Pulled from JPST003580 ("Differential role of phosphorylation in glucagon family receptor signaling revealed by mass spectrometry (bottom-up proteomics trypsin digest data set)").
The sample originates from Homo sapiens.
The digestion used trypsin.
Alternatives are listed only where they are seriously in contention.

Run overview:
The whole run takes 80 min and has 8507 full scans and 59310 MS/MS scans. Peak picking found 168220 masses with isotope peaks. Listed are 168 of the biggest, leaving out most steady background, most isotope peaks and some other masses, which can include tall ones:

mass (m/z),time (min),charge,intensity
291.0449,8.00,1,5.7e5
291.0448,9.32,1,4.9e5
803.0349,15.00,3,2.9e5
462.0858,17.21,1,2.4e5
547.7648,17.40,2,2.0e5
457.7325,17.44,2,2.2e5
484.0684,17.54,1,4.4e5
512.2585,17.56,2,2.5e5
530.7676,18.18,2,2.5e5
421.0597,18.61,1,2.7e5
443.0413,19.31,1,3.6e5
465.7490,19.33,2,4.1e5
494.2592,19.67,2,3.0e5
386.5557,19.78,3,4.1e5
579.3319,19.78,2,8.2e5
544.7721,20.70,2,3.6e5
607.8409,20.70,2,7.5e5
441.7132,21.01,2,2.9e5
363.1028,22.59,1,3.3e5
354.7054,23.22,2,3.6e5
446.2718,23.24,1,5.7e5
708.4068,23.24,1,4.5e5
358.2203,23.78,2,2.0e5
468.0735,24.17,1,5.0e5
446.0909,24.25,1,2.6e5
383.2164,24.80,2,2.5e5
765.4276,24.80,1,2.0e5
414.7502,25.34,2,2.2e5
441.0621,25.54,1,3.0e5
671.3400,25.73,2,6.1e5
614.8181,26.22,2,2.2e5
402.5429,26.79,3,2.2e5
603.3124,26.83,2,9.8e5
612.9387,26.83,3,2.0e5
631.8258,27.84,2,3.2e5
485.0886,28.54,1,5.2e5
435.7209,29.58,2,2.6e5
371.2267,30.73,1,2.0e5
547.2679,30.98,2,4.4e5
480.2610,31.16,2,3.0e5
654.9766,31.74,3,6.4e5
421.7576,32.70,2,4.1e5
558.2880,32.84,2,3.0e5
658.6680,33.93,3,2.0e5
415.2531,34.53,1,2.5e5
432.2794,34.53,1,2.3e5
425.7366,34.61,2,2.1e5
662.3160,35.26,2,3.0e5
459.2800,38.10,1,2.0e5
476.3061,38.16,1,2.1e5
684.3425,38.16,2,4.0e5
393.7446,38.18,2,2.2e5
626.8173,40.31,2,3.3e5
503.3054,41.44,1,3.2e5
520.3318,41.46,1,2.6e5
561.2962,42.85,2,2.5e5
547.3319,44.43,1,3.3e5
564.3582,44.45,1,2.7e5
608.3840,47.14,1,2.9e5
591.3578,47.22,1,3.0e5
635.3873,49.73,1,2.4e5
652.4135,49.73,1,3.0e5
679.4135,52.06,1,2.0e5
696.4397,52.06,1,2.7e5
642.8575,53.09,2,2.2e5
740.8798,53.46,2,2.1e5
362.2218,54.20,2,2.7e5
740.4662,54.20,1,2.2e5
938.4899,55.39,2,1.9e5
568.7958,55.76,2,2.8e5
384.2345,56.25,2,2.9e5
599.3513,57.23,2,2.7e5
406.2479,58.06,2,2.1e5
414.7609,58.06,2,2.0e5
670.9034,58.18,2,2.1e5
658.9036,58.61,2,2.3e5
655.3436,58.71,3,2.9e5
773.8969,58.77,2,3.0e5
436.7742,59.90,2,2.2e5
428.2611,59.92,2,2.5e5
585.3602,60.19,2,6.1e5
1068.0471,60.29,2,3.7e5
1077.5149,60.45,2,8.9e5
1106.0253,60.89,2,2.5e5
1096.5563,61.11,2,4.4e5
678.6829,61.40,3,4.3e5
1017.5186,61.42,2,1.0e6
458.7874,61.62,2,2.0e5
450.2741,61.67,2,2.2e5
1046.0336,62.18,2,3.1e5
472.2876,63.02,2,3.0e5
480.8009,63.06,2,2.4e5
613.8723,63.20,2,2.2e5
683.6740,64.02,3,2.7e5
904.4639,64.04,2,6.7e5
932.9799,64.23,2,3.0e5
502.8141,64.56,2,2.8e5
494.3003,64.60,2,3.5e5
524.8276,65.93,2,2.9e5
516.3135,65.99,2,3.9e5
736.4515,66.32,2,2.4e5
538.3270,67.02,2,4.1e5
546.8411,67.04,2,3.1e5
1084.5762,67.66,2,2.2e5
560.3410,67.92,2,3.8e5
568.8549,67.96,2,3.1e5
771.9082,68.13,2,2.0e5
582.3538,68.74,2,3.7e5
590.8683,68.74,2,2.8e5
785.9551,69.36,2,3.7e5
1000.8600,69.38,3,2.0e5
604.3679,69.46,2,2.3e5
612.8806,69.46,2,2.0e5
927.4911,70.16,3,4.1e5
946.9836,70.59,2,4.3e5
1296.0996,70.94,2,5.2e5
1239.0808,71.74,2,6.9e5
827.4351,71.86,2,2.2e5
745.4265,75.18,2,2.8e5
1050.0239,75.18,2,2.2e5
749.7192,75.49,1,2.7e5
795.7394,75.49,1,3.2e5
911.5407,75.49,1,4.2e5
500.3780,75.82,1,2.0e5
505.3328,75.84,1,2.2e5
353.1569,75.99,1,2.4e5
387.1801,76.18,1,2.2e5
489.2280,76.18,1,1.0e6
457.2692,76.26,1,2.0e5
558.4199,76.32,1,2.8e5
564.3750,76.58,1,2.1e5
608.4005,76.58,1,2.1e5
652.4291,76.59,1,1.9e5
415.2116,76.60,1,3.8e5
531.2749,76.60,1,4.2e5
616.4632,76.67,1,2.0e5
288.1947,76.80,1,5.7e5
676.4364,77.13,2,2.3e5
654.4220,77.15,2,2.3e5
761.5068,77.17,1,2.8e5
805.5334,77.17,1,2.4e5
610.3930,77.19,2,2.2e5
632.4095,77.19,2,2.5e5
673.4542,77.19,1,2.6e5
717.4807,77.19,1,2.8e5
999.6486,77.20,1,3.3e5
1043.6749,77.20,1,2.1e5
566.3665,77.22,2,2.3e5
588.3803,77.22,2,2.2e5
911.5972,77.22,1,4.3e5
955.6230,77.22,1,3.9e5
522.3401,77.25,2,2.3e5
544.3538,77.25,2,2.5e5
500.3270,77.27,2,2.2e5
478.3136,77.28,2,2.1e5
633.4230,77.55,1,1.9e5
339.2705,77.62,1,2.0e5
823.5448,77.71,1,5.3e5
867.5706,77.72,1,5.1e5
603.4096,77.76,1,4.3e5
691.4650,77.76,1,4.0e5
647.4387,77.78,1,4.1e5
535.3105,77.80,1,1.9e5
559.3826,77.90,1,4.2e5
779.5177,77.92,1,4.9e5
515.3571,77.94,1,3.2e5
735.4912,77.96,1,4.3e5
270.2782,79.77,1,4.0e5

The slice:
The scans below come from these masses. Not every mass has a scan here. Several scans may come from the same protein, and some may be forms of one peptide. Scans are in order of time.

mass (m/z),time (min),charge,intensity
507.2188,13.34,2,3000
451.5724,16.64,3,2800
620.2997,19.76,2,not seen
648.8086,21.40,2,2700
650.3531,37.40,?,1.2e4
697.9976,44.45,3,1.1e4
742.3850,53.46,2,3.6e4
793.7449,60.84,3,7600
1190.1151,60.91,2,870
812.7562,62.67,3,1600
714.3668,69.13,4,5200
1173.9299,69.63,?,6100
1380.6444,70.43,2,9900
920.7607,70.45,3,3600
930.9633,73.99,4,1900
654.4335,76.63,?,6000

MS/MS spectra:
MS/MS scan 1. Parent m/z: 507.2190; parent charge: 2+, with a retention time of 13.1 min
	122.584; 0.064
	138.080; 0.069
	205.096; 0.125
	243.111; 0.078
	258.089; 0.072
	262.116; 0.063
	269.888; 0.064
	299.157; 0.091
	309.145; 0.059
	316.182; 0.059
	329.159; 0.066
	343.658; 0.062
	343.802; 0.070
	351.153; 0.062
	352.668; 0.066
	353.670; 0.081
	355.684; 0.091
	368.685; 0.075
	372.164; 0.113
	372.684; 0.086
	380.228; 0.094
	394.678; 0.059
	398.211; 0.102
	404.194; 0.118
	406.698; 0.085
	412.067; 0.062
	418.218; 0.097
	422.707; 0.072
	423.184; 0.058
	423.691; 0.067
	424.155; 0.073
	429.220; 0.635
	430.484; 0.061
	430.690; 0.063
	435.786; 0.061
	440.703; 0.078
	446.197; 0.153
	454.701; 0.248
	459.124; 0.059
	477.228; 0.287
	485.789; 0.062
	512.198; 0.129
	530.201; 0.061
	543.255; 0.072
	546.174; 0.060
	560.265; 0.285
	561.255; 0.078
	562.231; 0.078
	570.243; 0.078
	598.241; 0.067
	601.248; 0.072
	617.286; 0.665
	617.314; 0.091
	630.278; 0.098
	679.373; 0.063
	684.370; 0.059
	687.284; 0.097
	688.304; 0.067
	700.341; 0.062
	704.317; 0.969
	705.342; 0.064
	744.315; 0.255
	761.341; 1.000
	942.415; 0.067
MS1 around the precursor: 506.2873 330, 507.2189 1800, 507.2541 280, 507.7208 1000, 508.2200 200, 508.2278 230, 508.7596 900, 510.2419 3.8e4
Putative IDs: unidentified

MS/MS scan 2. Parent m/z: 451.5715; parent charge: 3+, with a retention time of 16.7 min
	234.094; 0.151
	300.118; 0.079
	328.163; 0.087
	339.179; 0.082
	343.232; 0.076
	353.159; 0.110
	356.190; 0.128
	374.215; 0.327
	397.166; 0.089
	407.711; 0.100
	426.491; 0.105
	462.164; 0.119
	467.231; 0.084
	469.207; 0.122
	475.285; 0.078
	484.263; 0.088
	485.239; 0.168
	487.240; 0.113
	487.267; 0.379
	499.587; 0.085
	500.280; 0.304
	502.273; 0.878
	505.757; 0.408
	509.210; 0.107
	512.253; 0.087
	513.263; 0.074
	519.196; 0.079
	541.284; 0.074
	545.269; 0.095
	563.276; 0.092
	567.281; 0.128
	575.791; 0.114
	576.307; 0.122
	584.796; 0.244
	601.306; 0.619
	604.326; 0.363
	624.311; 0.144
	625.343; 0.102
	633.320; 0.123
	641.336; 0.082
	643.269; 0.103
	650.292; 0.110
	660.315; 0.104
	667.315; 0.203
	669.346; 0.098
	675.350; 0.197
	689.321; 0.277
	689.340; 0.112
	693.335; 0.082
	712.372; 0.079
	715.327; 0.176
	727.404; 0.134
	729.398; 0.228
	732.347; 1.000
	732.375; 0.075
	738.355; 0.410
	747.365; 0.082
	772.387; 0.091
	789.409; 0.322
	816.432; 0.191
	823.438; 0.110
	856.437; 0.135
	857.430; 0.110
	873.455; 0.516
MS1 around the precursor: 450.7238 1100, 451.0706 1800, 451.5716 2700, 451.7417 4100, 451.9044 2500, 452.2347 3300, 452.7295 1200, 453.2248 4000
Putative IDs:
1. AIGTHGSNIQQAR (confidence 0.99)
Source protein: RNA-binding protein FXR1 (FXR1, P51114)
Peak labels: {"y4": 502.273, "y8": 873.455, "b8": 738.355, "y9 2+": 505.757, "y3": 374.215, "y11 2+": 584.796, "y6": 729.398, "y7": 816.432, "b7": 624.311, "y11-H2O 2+": 575.791, "internal-GTHG": 353.159, "y4-H2O": 484.263, "internal-QQA": 328.163, "y12 2+": 641.336, "y6-NH3": 712.372}

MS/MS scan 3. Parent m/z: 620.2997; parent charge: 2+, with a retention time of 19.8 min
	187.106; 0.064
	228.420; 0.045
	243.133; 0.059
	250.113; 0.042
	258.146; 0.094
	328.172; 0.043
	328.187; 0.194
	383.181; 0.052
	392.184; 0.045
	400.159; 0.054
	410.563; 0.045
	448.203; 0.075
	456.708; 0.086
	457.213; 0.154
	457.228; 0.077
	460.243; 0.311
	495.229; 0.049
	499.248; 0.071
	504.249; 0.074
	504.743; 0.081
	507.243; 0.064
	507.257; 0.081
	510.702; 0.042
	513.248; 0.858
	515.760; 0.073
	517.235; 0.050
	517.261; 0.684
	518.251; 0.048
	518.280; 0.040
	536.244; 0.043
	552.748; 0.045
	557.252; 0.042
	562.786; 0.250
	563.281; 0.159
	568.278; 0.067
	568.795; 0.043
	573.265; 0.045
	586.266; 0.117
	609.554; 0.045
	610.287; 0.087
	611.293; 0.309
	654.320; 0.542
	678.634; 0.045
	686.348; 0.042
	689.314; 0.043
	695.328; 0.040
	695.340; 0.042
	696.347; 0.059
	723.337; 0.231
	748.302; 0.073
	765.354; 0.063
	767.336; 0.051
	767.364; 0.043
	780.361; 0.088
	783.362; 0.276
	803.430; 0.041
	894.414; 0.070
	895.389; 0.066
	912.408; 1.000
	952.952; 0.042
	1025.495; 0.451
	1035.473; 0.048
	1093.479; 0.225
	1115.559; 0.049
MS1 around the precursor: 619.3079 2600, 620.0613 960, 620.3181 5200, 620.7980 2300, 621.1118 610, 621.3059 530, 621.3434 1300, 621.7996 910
Putative IDs:
1. DVIEEHGPSEK (confidence 0.99)
Source protein: RNA-binding protein FXR1 (FXR1, P51114)
Peak labels: {"y8": 912.408, "y9 2+": 513.248, "y5": 517.261, "y6": 654.320, "y9": 1025.495, "y4": 460.243, "p-H2O 2+": 611.293, "y7": 783.362, "y10 2+": 562.786, "b6": 723.337, "b10": 1093.479, "b3": 328.187, "b5": 586.266, "y2-H2O": 258.146, "b7": 780.361, "y8 2+": 456.708, "y9-NH3 2+": 504.743, "b4": 457.228, "y9-H2O 2+": 504.249, "y5-H2O": 499.248, "y8-NH3": 895.389, "a2": 187.106, "y7-H2O": 765.354, "internal-IE": 243.133, "y7-H2O 2+": 383.181, "y7 2+": 392.184, "a6": 695.340}

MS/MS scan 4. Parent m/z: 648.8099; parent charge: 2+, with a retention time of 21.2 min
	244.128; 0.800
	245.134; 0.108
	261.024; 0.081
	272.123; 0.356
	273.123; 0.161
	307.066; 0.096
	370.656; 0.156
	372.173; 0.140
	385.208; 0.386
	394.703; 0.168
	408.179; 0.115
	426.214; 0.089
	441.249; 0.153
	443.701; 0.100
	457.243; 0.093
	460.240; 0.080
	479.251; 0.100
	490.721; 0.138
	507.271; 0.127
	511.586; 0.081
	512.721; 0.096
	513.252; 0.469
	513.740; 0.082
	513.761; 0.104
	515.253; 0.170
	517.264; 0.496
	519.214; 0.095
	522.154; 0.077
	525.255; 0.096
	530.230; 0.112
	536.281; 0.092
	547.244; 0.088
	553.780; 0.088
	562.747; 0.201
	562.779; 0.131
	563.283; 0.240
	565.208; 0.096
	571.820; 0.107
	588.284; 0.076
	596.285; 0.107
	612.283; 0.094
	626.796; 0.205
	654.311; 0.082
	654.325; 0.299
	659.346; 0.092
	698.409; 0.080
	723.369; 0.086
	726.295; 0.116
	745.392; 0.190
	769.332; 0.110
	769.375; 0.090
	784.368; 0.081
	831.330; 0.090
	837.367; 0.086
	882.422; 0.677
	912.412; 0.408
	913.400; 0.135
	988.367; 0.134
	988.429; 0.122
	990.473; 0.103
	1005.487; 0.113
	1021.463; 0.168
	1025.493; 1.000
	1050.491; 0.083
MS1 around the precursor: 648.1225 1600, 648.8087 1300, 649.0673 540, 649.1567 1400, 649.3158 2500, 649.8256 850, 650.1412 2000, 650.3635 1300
Relative to scan 3, this peptide measures about 57.02 Da heavier. The peaks in common include scan 3's y4, y5, y6, y8, y9, y9 2+ and y10 2+. Shifted by that mass: that scan's b3 to 385.208, b7 to 837.367.
Putative IDs:
1. [Carbamidomethyl]-DVIEEHGPSEK (confidence 0.75)
2. D[Carbamidomethyl]VIEEHGPSEK (confidence 0.10)
Source protein: RNA-binding protein FXR1 (FXR1, P51114)
Peak labels, taking the likeliest candidate: {"y9": 1025.493, "a2": 244.128, "y5": 517.264, "y9 2+": 513.252, "y8": 912.412, "b3": 385.208, "b2": 272.123, "y6": 654.325, "b9": 1021.463, "y10 2+": 562.779, "y10-H2O 2+": 553.780, "b7": 837.367, "y4": 460.240}

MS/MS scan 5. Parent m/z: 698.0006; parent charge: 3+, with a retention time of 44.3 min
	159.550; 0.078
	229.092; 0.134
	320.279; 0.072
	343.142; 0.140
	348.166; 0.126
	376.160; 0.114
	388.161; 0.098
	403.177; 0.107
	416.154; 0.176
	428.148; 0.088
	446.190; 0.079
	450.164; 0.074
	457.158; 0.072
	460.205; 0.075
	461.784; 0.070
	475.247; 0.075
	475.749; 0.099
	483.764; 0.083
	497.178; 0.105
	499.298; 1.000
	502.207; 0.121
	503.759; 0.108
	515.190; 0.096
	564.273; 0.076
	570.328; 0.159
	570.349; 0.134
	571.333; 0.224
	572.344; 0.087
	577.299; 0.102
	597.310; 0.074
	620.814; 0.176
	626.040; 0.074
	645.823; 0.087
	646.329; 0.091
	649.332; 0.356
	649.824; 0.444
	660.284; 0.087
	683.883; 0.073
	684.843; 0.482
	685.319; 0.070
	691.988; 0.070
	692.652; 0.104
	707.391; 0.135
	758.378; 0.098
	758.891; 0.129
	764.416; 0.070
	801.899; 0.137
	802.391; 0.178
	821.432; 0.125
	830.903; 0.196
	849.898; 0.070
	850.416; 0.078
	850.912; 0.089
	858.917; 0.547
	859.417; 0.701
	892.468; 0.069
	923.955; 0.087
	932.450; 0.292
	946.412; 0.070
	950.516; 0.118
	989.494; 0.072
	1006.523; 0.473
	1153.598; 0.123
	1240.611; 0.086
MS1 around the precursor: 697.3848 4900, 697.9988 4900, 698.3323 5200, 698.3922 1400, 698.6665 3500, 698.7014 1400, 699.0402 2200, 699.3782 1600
Putative IDs: unidentified

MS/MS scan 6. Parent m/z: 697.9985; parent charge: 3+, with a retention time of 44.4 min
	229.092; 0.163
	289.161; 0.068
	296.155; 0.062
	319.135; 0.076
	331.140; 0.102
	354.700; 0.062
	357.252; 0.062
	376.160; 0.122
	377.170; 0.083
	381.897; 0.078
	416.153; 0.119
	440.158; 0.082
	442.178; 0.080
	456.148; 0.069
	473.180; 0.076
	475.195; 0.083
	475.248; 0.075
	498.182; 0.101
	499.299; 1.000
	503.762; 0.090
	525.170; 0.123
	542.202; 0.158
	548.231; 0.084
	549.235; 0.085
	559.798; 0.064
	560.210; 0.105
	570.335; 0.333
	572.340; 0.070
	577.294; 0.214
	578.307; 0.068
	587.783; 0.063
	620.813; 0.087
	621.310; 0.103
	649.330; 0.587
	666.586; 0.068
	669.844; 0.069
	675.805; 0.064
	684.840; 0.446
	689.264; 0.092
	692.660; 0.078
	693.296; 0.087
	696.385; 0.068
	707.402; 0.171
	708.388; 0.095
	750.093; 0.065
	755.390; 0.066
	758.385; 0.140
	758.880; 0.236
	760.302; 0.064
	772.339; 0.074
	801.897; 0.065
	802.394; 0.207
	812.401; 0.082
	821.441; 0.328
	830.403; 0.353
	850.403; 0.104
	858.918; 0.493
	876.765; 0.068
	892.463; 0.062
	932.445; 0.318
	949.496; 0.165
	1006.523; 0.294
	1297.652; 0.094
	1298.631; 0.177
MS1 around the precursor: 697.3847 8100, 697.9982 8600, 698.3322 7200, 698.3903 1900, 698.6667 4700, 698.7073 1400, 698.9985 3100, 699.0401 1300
Putative IDs:
1. [Carbamidomethyl]-GNFGGSFAGSFGGAGGHAPGVAR (confidence 0.60)
Source protein: Heterogeneous nuclear ribonucleoprotein M (HNRNPM, P52272), if the peptide is right
Peak labels: {"y5": 499.299, "y15 2+": 649.330, "y20 2+": 858.918, "y16 2+": 684.840, "y19 2+": 830.403, "y6": 570.335, "y9": 821.441, "y21 2+": 932.445, "y12": 1006.523, "y17 2+ iso1": 758.880, "y13 2+": 577.294, "y7": 707.402, "y11": 949.496, "b2": 229.092, "y17 2+": 758.385, "b3": 376.160, "b4-NH3": 416.153, "b6-NH3": 560.210, "y20-NH3 2+": 850.403, "y14 2+ iso1": 621.310, "y15": 1297.652, "y12 2+": 503.762, "y14 2+": 620.813, "b5-NH3": 473.180, "y11 2+": 475.248, "y18 2+": 801.897, "y10": 892.463}

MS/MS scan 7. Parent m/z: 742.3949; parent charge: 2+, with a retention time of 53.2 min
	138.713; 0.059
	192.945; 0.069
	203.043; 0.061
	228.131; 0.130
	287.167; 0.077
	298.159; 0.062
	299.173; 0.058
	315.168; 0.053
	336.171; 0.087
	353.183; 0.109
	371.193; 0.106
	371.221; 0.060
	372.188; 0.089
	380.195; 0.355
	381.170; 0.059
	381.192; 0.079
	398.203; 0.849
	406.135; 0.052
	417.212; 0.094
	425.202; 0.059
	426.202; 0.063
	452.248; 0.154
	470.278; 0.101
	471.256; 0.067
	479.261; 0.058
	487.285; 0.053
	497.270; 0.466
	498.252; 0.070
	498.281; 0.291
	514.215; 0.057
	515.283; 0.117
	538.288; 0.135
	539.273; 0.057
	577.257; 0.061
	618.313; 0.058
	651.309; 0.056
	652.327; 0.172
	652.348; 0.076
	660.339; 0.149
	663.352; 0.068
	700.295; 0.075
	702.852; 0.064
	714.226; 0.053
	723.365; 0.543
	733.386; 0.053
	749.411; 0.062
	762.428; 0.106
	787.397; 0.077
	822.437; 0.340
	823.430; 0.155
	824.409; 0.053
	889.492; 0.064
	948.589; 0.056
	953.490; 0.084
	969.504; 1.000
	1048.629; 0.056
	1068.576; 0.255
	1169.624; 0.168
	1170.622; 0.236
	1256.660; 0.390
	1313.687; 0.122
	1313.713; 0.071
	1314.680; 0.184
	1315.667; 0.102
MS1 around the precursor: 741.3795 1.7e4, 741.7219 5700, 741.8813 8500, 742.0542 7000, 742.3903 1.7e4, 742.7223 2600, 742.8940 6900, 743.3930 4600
Putative IDs:
1. [Carbamidomethyl]-LGSTVFVANLDYK (confidence 0.90)
Source protein: Heterogeneous nuclear ribonucleoprotein M (HNRNPM, P52272)
Peak labels: {"y8": 969.504, "b4-H2O": 398.203, "y6": 723.365, "b5-H2O": 497.270, "y11": 1256.660, "y7": 822.437, "y9": 1068.576, "y10 iso1": 1170.622, "y12 iso1": 1314.680, "y5": 652.327, "y10": 1169.624, "y4": 538.288, "b2": 228.131, "y12": 1313.687, "b5": 515.283, "y6-H2O 2+": 353.183, "a3": 287.167, "y3": 425.202, "internal-ANL": 299.173, "a5": 487.285, "p-H2O 2+": 733.386, "b3": 315.168}

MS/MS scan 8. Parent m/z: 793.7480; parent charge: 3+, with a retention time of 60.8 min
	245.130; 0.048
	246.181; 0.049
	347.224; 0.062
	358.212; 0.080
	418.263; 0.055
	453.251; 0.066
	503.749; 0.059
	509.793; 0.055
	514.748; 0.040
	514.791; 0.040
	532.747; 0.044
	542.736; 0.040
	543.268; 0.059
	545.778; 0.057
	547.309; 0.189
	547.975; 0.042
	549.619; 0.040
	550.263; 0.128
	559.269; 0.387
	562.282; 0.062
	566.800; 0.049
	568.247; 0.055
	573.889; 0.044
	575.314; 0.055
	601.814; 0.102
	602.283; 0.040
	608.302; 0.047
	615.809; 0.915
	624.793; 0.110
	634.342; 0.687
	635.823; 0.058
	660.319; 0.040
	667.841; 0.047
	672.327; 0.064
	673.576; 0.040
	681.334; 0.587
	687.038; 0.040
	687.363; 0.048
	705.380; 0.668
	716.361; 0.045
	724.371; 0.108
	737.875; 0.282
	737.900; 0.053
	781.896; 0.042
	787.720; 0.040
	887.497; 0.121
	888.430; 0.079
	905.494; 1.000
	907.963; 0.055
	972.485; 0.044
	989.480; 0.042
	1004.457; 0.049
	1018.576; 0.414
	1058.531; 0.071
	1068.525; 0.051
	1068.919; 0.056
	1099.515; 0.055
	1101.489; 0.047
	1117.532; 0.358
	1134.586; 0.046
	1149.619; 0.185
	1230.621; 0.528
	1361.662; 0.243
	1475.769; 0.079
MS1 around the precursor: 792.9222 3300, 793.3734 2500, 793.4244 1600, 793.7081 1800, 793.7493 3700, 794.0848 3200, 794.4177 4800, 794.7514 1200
Putative IDs:
1. IFYHPETTQLMILSASEATVK (confidence 0.99)
Source protein: RNA-binding protein FXR1 (FXR1, P51114)
Peak labels: {"y9": 905.494, "b10 2+": 615.809, "y6": 634.342, "y7": 705.380, "b11 2+": 681.334, "b10": 1230.621, "y10": 1018.576, "b9 2+": 559.269, "b9": 1117.532, "b12 2+": 737.875, "b11": 1361.662, "y5": 547.309, "y11": 1149.619, "b9-H2O 2+": 550.263, "b7": 888.430, "b19-H2O 2+": 1058.531, "y9 2+": 453.251, "b11-H2O 2+": 672.327, "y3": 347.224, "b4-H2O": 543.268, "y10 2+": 509.793, "y11 2+": 575.314, "b9-H2O": 1099.515, "y4": 418.263, "b16-H2O 2+": 907.963, "y14-NH3 2+": 737.900, "y11-NH3 2+": 566.800, "y2": 246.181, "internal-LM": 245.130, "y7-H2O": 687.363, "b17-H2O 2+": 972.485, "b8": 989.480}

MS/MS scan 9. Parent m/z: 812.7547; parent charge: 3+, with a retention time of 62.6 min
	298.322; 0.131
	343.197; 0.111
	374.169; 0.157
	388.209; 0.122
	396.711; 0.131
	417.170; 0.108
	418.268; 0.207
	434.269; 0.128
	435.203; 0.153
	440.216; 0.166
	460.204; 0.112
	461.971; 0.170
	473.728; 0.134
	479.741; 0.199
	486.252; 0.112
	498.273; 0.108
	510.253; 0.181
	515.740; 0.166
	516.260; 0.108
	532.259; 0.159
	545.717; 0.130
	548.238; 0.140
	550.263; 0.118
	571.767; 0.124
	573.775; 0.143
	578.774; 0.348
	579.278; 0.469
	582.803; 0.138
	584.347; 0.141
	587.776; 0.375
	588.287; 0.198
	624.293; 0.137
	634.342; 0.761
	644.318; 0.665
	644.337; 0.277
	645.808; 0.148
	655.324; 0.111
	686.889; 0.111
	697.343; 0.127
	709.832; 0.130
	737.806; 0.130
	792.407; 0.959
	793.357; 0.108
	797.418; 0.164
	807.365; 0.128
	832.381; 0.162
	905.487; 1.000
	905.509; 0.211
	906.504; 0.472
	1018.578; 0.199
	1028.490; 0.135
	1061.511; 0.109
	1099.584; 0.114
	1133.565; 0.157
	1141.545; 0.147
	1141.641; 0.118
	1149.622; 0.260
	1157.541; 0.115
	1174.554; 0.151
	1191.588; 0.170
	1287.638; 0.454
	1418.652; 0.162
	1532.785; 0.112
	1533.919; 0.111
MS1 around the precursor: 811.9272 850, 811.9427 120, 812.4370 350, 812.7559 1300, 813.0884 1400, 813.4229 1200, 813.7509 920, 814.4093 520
Putative IDs:
1. [Carbamidomethyl]-IFYHPETTQLMILSASEATVK (confidence 0.15)
2. IFYH[Carbamidomethyl]PETTQLMILSASEATVK (confidence 0.10)
Source protein: RNA-binding protein FXR1 (FXR1, P51114), if the peptide is right
Peak labels, taking the likeliest candidate: {"y9": 905.487, "y8": 792.407, "y6": 634.342, "b10 2+": 644.318, "b9-NH3 2+": 579.278, "b10": 1287.638, "b9 2+": 587.776, "b9-H2O 2+": 578.774, "y11": 1149.622, "y4": 418.268, "y10": 1018.578, "b11": 1418.652, "y20 2+": 1133.565, "b9": 1174.554, "b8-H2O": 1028.490, "y8 2+": 396.711, "b11 2+": 709.832, "b5-H2O": 697.343, "b9-NH3": 1157.541, "internal-ETTQ": 460.204, "internal-TQL": 343.197, "y13-H2O 2+": 686.889}

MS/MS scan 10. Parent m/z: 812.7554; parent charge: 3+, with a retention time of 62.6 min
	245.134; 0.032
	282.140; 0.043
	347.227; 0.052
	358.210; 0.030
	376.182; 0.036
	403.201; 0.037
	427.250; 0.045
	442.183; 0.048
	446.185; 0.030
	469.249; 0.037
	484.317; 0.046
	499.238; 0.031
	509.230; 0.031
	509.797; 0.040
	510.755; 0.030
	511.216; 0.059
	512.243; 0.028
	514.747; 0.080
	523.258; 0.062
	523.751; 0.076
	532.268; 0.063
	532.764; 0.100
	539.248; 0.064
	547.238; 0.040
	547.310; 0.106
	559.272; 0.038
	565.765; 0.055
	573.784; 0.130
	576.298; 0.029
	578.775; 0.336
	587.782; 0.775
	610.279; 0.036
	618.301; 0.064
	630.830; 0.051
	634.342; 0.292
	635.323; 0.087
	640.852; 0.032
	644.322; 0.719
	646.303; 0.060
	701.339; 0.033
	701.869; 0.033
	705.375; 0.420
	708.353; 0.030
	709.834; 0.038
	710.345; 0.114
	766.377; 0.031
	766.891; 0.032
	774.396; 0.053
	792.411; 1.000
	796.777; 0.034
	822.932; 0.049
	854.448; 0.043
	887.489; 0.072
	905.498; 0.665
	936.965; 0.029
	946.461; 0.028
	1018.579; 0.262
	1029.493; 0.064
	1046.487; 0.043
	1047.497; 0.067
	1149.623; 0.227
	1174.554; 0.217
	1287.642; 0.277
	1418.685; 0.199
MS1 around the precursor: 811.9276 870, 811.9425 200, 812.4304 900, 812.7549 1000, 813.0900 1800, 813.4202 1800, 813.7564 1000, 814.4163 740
Putative IDs:
1. IFYH[Carbamidomethyl]PETTQLMILSASEATVK (confidence 0.40)
2. [Carbamidomethyl]-IFYHPETTQLMILSASEATVK (confidence 0.20)
Source protein: RNA-binding protein FXR1 (FXR1, P51114), if the peptide is right
Peak labels, taking the likeliest candidate: {"y8": 792.411, "b9 2+": 587.782, "b10 2+": 644.322, "y9": 905.498, "y7": 705.375, "b9-H2O 2+": 578.775, "y6": 634.342, "b10": 1287.642, "y10": 1018.579, "y11": 1149.623, "b9": 1174.554, "b11": 1418.685, "y5": 547.310, "b10-H2O 2+": 635.323, "b8-H2O 2+": 514.747, "b8 2+": 523.751, "y9-H2O": 887.489, "b4": 618.301, "y8-H2O": 774.396, "y3": 347.227, "b13 2+": 822.932, "b8": 1046.487, "y10 2+": 509.797, "b11 2+": 709.834, "b11-NH3 2+": 701.339, "internal-LM": 245.134, "b12 2+": 766.377, "b16-NH3 2+": 936.965}

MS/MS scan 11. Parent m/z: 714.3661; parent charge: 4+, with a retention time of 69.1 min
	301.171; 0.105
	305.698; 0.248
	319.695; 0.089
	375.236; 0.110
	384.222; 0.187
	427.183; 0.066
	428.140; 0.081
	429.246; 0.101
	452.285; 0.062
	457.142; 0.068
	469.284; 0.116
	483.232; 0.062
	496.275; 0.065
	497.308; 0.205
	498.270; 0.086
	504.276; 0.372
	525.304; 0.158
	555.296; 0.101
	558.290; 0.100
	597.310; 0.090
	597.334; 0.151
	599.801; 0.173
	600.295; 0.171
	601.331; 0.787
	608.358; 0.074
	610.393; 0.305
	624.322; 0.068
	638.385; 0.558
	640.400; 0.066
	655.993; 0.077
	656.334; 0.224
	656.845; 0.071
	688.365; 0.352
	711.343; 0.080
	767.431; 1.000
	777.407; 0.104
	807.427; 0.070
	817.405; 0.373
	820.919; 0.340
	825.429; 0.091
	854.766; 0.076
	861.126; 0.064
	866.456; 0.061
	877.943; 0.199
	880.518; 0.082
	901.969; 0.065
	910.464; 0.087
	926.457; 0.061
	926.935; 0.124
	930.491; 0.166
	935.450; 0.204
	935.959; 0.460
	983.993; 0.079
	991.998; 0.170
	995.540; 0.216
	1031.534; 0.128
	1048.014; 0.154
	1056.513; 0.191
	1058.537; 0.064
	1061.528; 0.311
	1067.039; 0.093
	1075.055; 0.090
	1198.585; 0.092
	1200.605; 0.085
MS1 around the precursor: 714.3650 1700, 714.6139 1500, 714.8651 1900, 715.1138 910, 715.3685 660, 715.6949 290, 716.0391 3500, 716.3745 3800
Putative IDs:
1. VPGVTAIELDEDTGTFRIYGESADAVK with an M+1 precursor (confidence 0.35)
Source protein: RNA-binding protein FXR1 (FXR1, P51114), if the peptide is right
Peak labels: {"b8": 767.431, "b7": 638.385, "a7": 610.393, "b10": 995.540, "a6": 497.308, "b6": 525.304, "b9": 880.518}

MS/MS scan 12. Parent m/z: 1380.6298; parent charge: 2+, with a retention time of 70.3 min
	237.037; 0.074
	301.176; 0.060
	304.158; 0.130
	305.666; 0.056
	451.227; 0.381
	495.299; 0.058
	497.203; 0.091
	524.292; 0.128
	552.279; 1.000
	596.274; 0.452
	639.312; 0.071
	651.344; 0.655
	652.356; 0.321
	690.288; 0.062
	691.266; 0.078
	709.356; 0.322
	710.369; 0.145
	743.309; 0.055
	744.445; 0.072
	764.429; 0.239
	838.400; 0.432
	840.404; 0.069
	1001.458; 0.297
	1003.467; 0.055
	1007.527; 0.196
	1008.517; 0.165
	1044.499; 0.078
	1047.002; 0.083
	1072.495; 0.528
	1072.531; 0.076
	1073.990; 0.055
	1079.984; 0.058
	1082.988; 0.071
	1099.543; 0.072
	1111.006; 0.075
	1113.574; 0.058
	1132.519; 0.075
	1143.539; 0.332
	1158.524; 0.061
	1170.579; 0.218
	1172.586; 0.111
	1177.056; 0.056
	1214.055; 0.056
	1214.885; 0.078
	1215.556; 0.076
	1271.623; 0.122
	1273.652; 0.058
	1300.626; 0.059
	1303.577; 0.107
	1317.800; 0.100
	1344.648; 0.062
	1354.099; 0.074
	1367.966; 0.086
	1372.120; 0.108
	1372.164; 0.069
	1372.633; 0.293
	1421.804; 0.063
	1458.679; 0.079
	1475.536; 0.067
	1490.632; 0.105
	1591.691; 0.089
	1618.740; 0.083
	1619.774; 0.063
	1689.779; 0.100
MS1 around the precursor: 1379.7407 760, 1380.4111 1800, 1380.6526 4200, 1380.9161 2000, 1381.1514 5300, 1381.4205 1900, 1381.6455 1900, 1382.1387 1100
Putative IDs:
1. GEFYVIEYAAC[Carbamidomethyl]DATYNEIVTFER (confidence 0.99)
Source protein: RNA-binding protein FXR1 (FXR1, P51114)
Peak labels: {"y4": 552.279, "y5": 651.344, "b9": 1072.495, "b5": 596.274, "b7": 838.400, "y3": 451.227, "b10": 1143.539, "b6": 709.356, "b8": 1001.458, "p-NH3 2+ iso1": 1372.633, "y6": 764.429, "y9": 1170.579, "y8": 1007.527, "y2": 304.158, "y10": 1271.623, "p-NH3 2+": 1372.120, "b11": 1303.577, "b4": 497.203, "a9": 1044.499, "y19 2+": 1132.519, "y18 2+": 1082.988, "y20 2+": 1214.055, "y18-H2O 2+": 1073.990}

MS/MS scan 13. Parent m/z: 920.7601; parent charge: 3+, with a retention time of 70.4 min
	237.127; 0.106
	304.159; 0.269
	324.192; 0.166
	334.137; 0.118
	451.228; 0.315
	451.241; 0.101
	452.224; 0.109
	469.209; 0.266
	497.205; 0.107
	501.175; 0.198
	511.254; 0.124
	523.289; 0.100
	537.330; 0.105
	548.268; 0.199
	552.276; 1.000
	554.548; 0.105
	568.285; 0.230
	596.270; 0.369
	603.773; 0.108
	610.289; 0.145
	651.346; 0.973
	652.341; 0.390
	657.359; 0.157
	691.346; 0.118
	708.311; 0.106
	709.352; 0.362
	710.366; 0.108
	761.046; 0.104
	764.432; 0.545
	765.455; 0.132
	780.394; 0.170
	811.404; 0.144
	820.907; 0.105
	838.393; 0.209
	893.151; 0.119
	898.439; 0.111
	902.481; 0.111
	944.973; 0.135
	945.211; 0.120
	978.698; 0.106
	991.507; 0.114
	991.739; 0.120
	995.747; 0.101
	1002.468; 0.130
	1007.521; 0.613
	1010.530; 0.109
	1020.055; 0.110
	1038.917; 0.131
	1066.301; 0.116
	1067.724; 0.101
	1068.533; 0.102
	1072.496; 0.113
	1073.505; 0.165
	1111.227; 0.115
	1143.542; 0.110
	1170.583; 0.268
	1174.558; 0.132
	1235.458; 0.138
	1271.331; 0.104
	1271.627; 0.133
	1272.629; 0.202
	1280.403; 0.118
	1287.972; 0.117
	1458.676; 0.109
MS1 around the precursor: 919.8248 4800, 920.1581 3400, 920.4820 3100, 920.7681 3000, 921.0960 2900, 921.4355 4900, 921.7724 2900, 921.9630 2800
The same neutral mass as scan 12, in a different charge state and at about the same time. Shared peaks include scan 12's y2, y3, y4, y5, y6, y8, y9 and y10.
Putative IDs:
1. GEFYVIEYAAC[Carbamidomethyl]DATYNEIVTFER (confidence 0.99)
Source protein: RNA-binding protein FXR1 (FXR1, P51114)
Peak labels: {"y4": 552.276, "y5": 651.346, "y8": 1007.521, "y6": 764.432, "b5": 596.270, "b6": 709.352, "y3": 451.228, "y2": 304.159, "y9": 1170.583, "a4": 469.209, "b7": 838.393, "y10 iso1": 1272.629, "y10": 1271.627, "b3": 334.137, "b6-H2O": 691.346, "b9": 1072.496, "b10": 1143.542, "b4": 497.205, "internal-FYVI": 523.289}

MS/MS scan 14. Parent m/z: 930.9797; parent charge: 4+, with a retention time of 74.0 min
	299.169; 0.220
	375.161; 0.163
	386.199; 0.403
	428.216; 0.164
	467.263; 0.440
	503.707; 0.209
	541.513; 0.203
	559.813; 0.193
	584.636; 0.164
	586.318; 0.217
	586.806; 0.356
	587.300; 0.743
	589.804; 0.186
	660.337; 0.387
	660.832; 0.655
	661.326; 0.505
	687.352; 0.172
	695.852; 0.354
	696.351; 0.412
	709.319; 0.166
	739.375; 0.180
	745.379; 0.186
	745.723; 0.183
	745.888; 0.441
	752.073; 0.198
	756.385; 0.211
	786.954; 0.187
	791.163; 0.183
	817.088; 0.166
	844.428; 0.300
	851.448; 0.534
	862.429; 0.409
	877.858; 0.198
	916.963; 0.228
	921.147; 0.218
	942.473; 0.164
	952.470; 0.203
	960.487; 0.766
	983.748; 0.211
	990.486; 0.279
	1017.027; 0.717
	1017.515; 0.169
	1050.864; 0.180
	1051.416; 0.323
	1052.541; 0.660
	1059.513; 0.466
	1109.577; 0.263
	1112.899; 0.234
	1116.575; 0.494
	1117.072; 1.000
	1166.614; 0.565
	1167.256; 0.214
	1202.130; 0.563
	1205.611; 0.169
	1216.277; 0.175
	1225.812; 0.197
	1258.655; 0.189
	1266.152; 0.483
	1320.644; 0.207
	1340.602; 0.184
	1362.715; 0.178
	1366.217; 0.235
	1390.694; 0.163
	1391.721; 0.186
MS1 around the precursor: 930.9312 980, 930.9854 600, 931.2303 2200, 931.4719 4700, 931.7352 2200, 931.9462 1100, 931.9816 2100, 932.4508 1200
Putative IDs:
1. [Carbamidomethyl]-GIGTVTFEQSIEAVQAISMFNGQLLFDRPMHVK (confidence 0.25)
Source protein: Heterogeneous nuclear ribonucleoprotein M (HNRNPM, P52272), if the peptide is right
Peak labels: {"y19 2+ iso1": 1117.072, "y16 2+": 960.487, "y17 2+": 1017.027, "y18 2+": 1052.541, "y14 2+": 851.448, "y19 2+": 1116.575, "y22 2+": 1266.152, "b10-H2O": 1059.513, "b5-H2O": 467.263, "b8": 862.429, "b4": 386.199, "y22 3+": 844.428, "b9": 990.486, "y24 2+": 1366.217, "y15 2+": 916.963, "internal-AVQ": 299.169, "b6": 586.318, "internal-EAVQ": 428.216, "b13": 1390.694}

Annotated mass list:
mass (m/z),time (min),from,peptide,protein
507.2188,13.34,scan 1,unknown,-
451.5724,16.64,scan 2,AIGTHGSNIQQAR,FXR1
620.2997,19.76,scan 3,DVIEEHGPSEK,FXR1
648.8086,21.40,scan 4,[Carbamidomethyl]-DVIEEHGPSEK (site uncertain),FXR1
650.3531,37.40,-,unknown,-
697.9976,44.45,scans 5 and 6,[Carbamidomethyl]-GNFGGSFAGSFGGAGGHAPGVAR (uncertain),"HNRNPM, if the peptide is right"
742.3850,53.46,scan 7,[Carbamidomethyl]-LGSTVFVANLDYK,HNRNPM
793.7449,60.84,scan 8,IFYHPETTQLMILSASEATVK,FXR1
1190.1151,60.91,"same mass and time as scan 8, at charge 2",IFYHPETTQLMILSASEATVK,FXR1
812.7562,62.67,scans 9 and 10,IFYH[Carbamidomethyl]PETTQLMILSASEATVK (only a guess),"FXR1, if the peptide is right"
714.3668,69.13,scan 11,VPGVTAIELDEDTGTFRIYGESADAVK with an M+1 precursor (only a guess),"FXR1, if the peptide is right"
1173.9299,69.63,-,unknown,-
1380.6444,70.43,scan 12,GEFYVIEYAAC[Carbamidomethyl]DATYNEIVTFER,FXR1
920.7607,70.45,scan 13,GEFYVIEYAAC[Carbamidomethyl]DATYNEIVTFER,FXR1
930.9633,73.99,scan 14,[Carbamidomethyl]-GIGTVTFEQSIEAVQAISMFNGQLLFDRPMHVK (only a guess),"HNRNPM, if the peptide is right"
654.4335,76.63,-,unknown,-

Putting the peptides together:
- Scans 2, 3, 4, 8, 12 and 13: 4 peptides of RNA-binding protein FXR1 (FXR1, P51114). These scans cover residues 89-111, 159-179, 233-245 and 568-578 of its 621 residues. Scans 9, 10 and 11 may belong here too.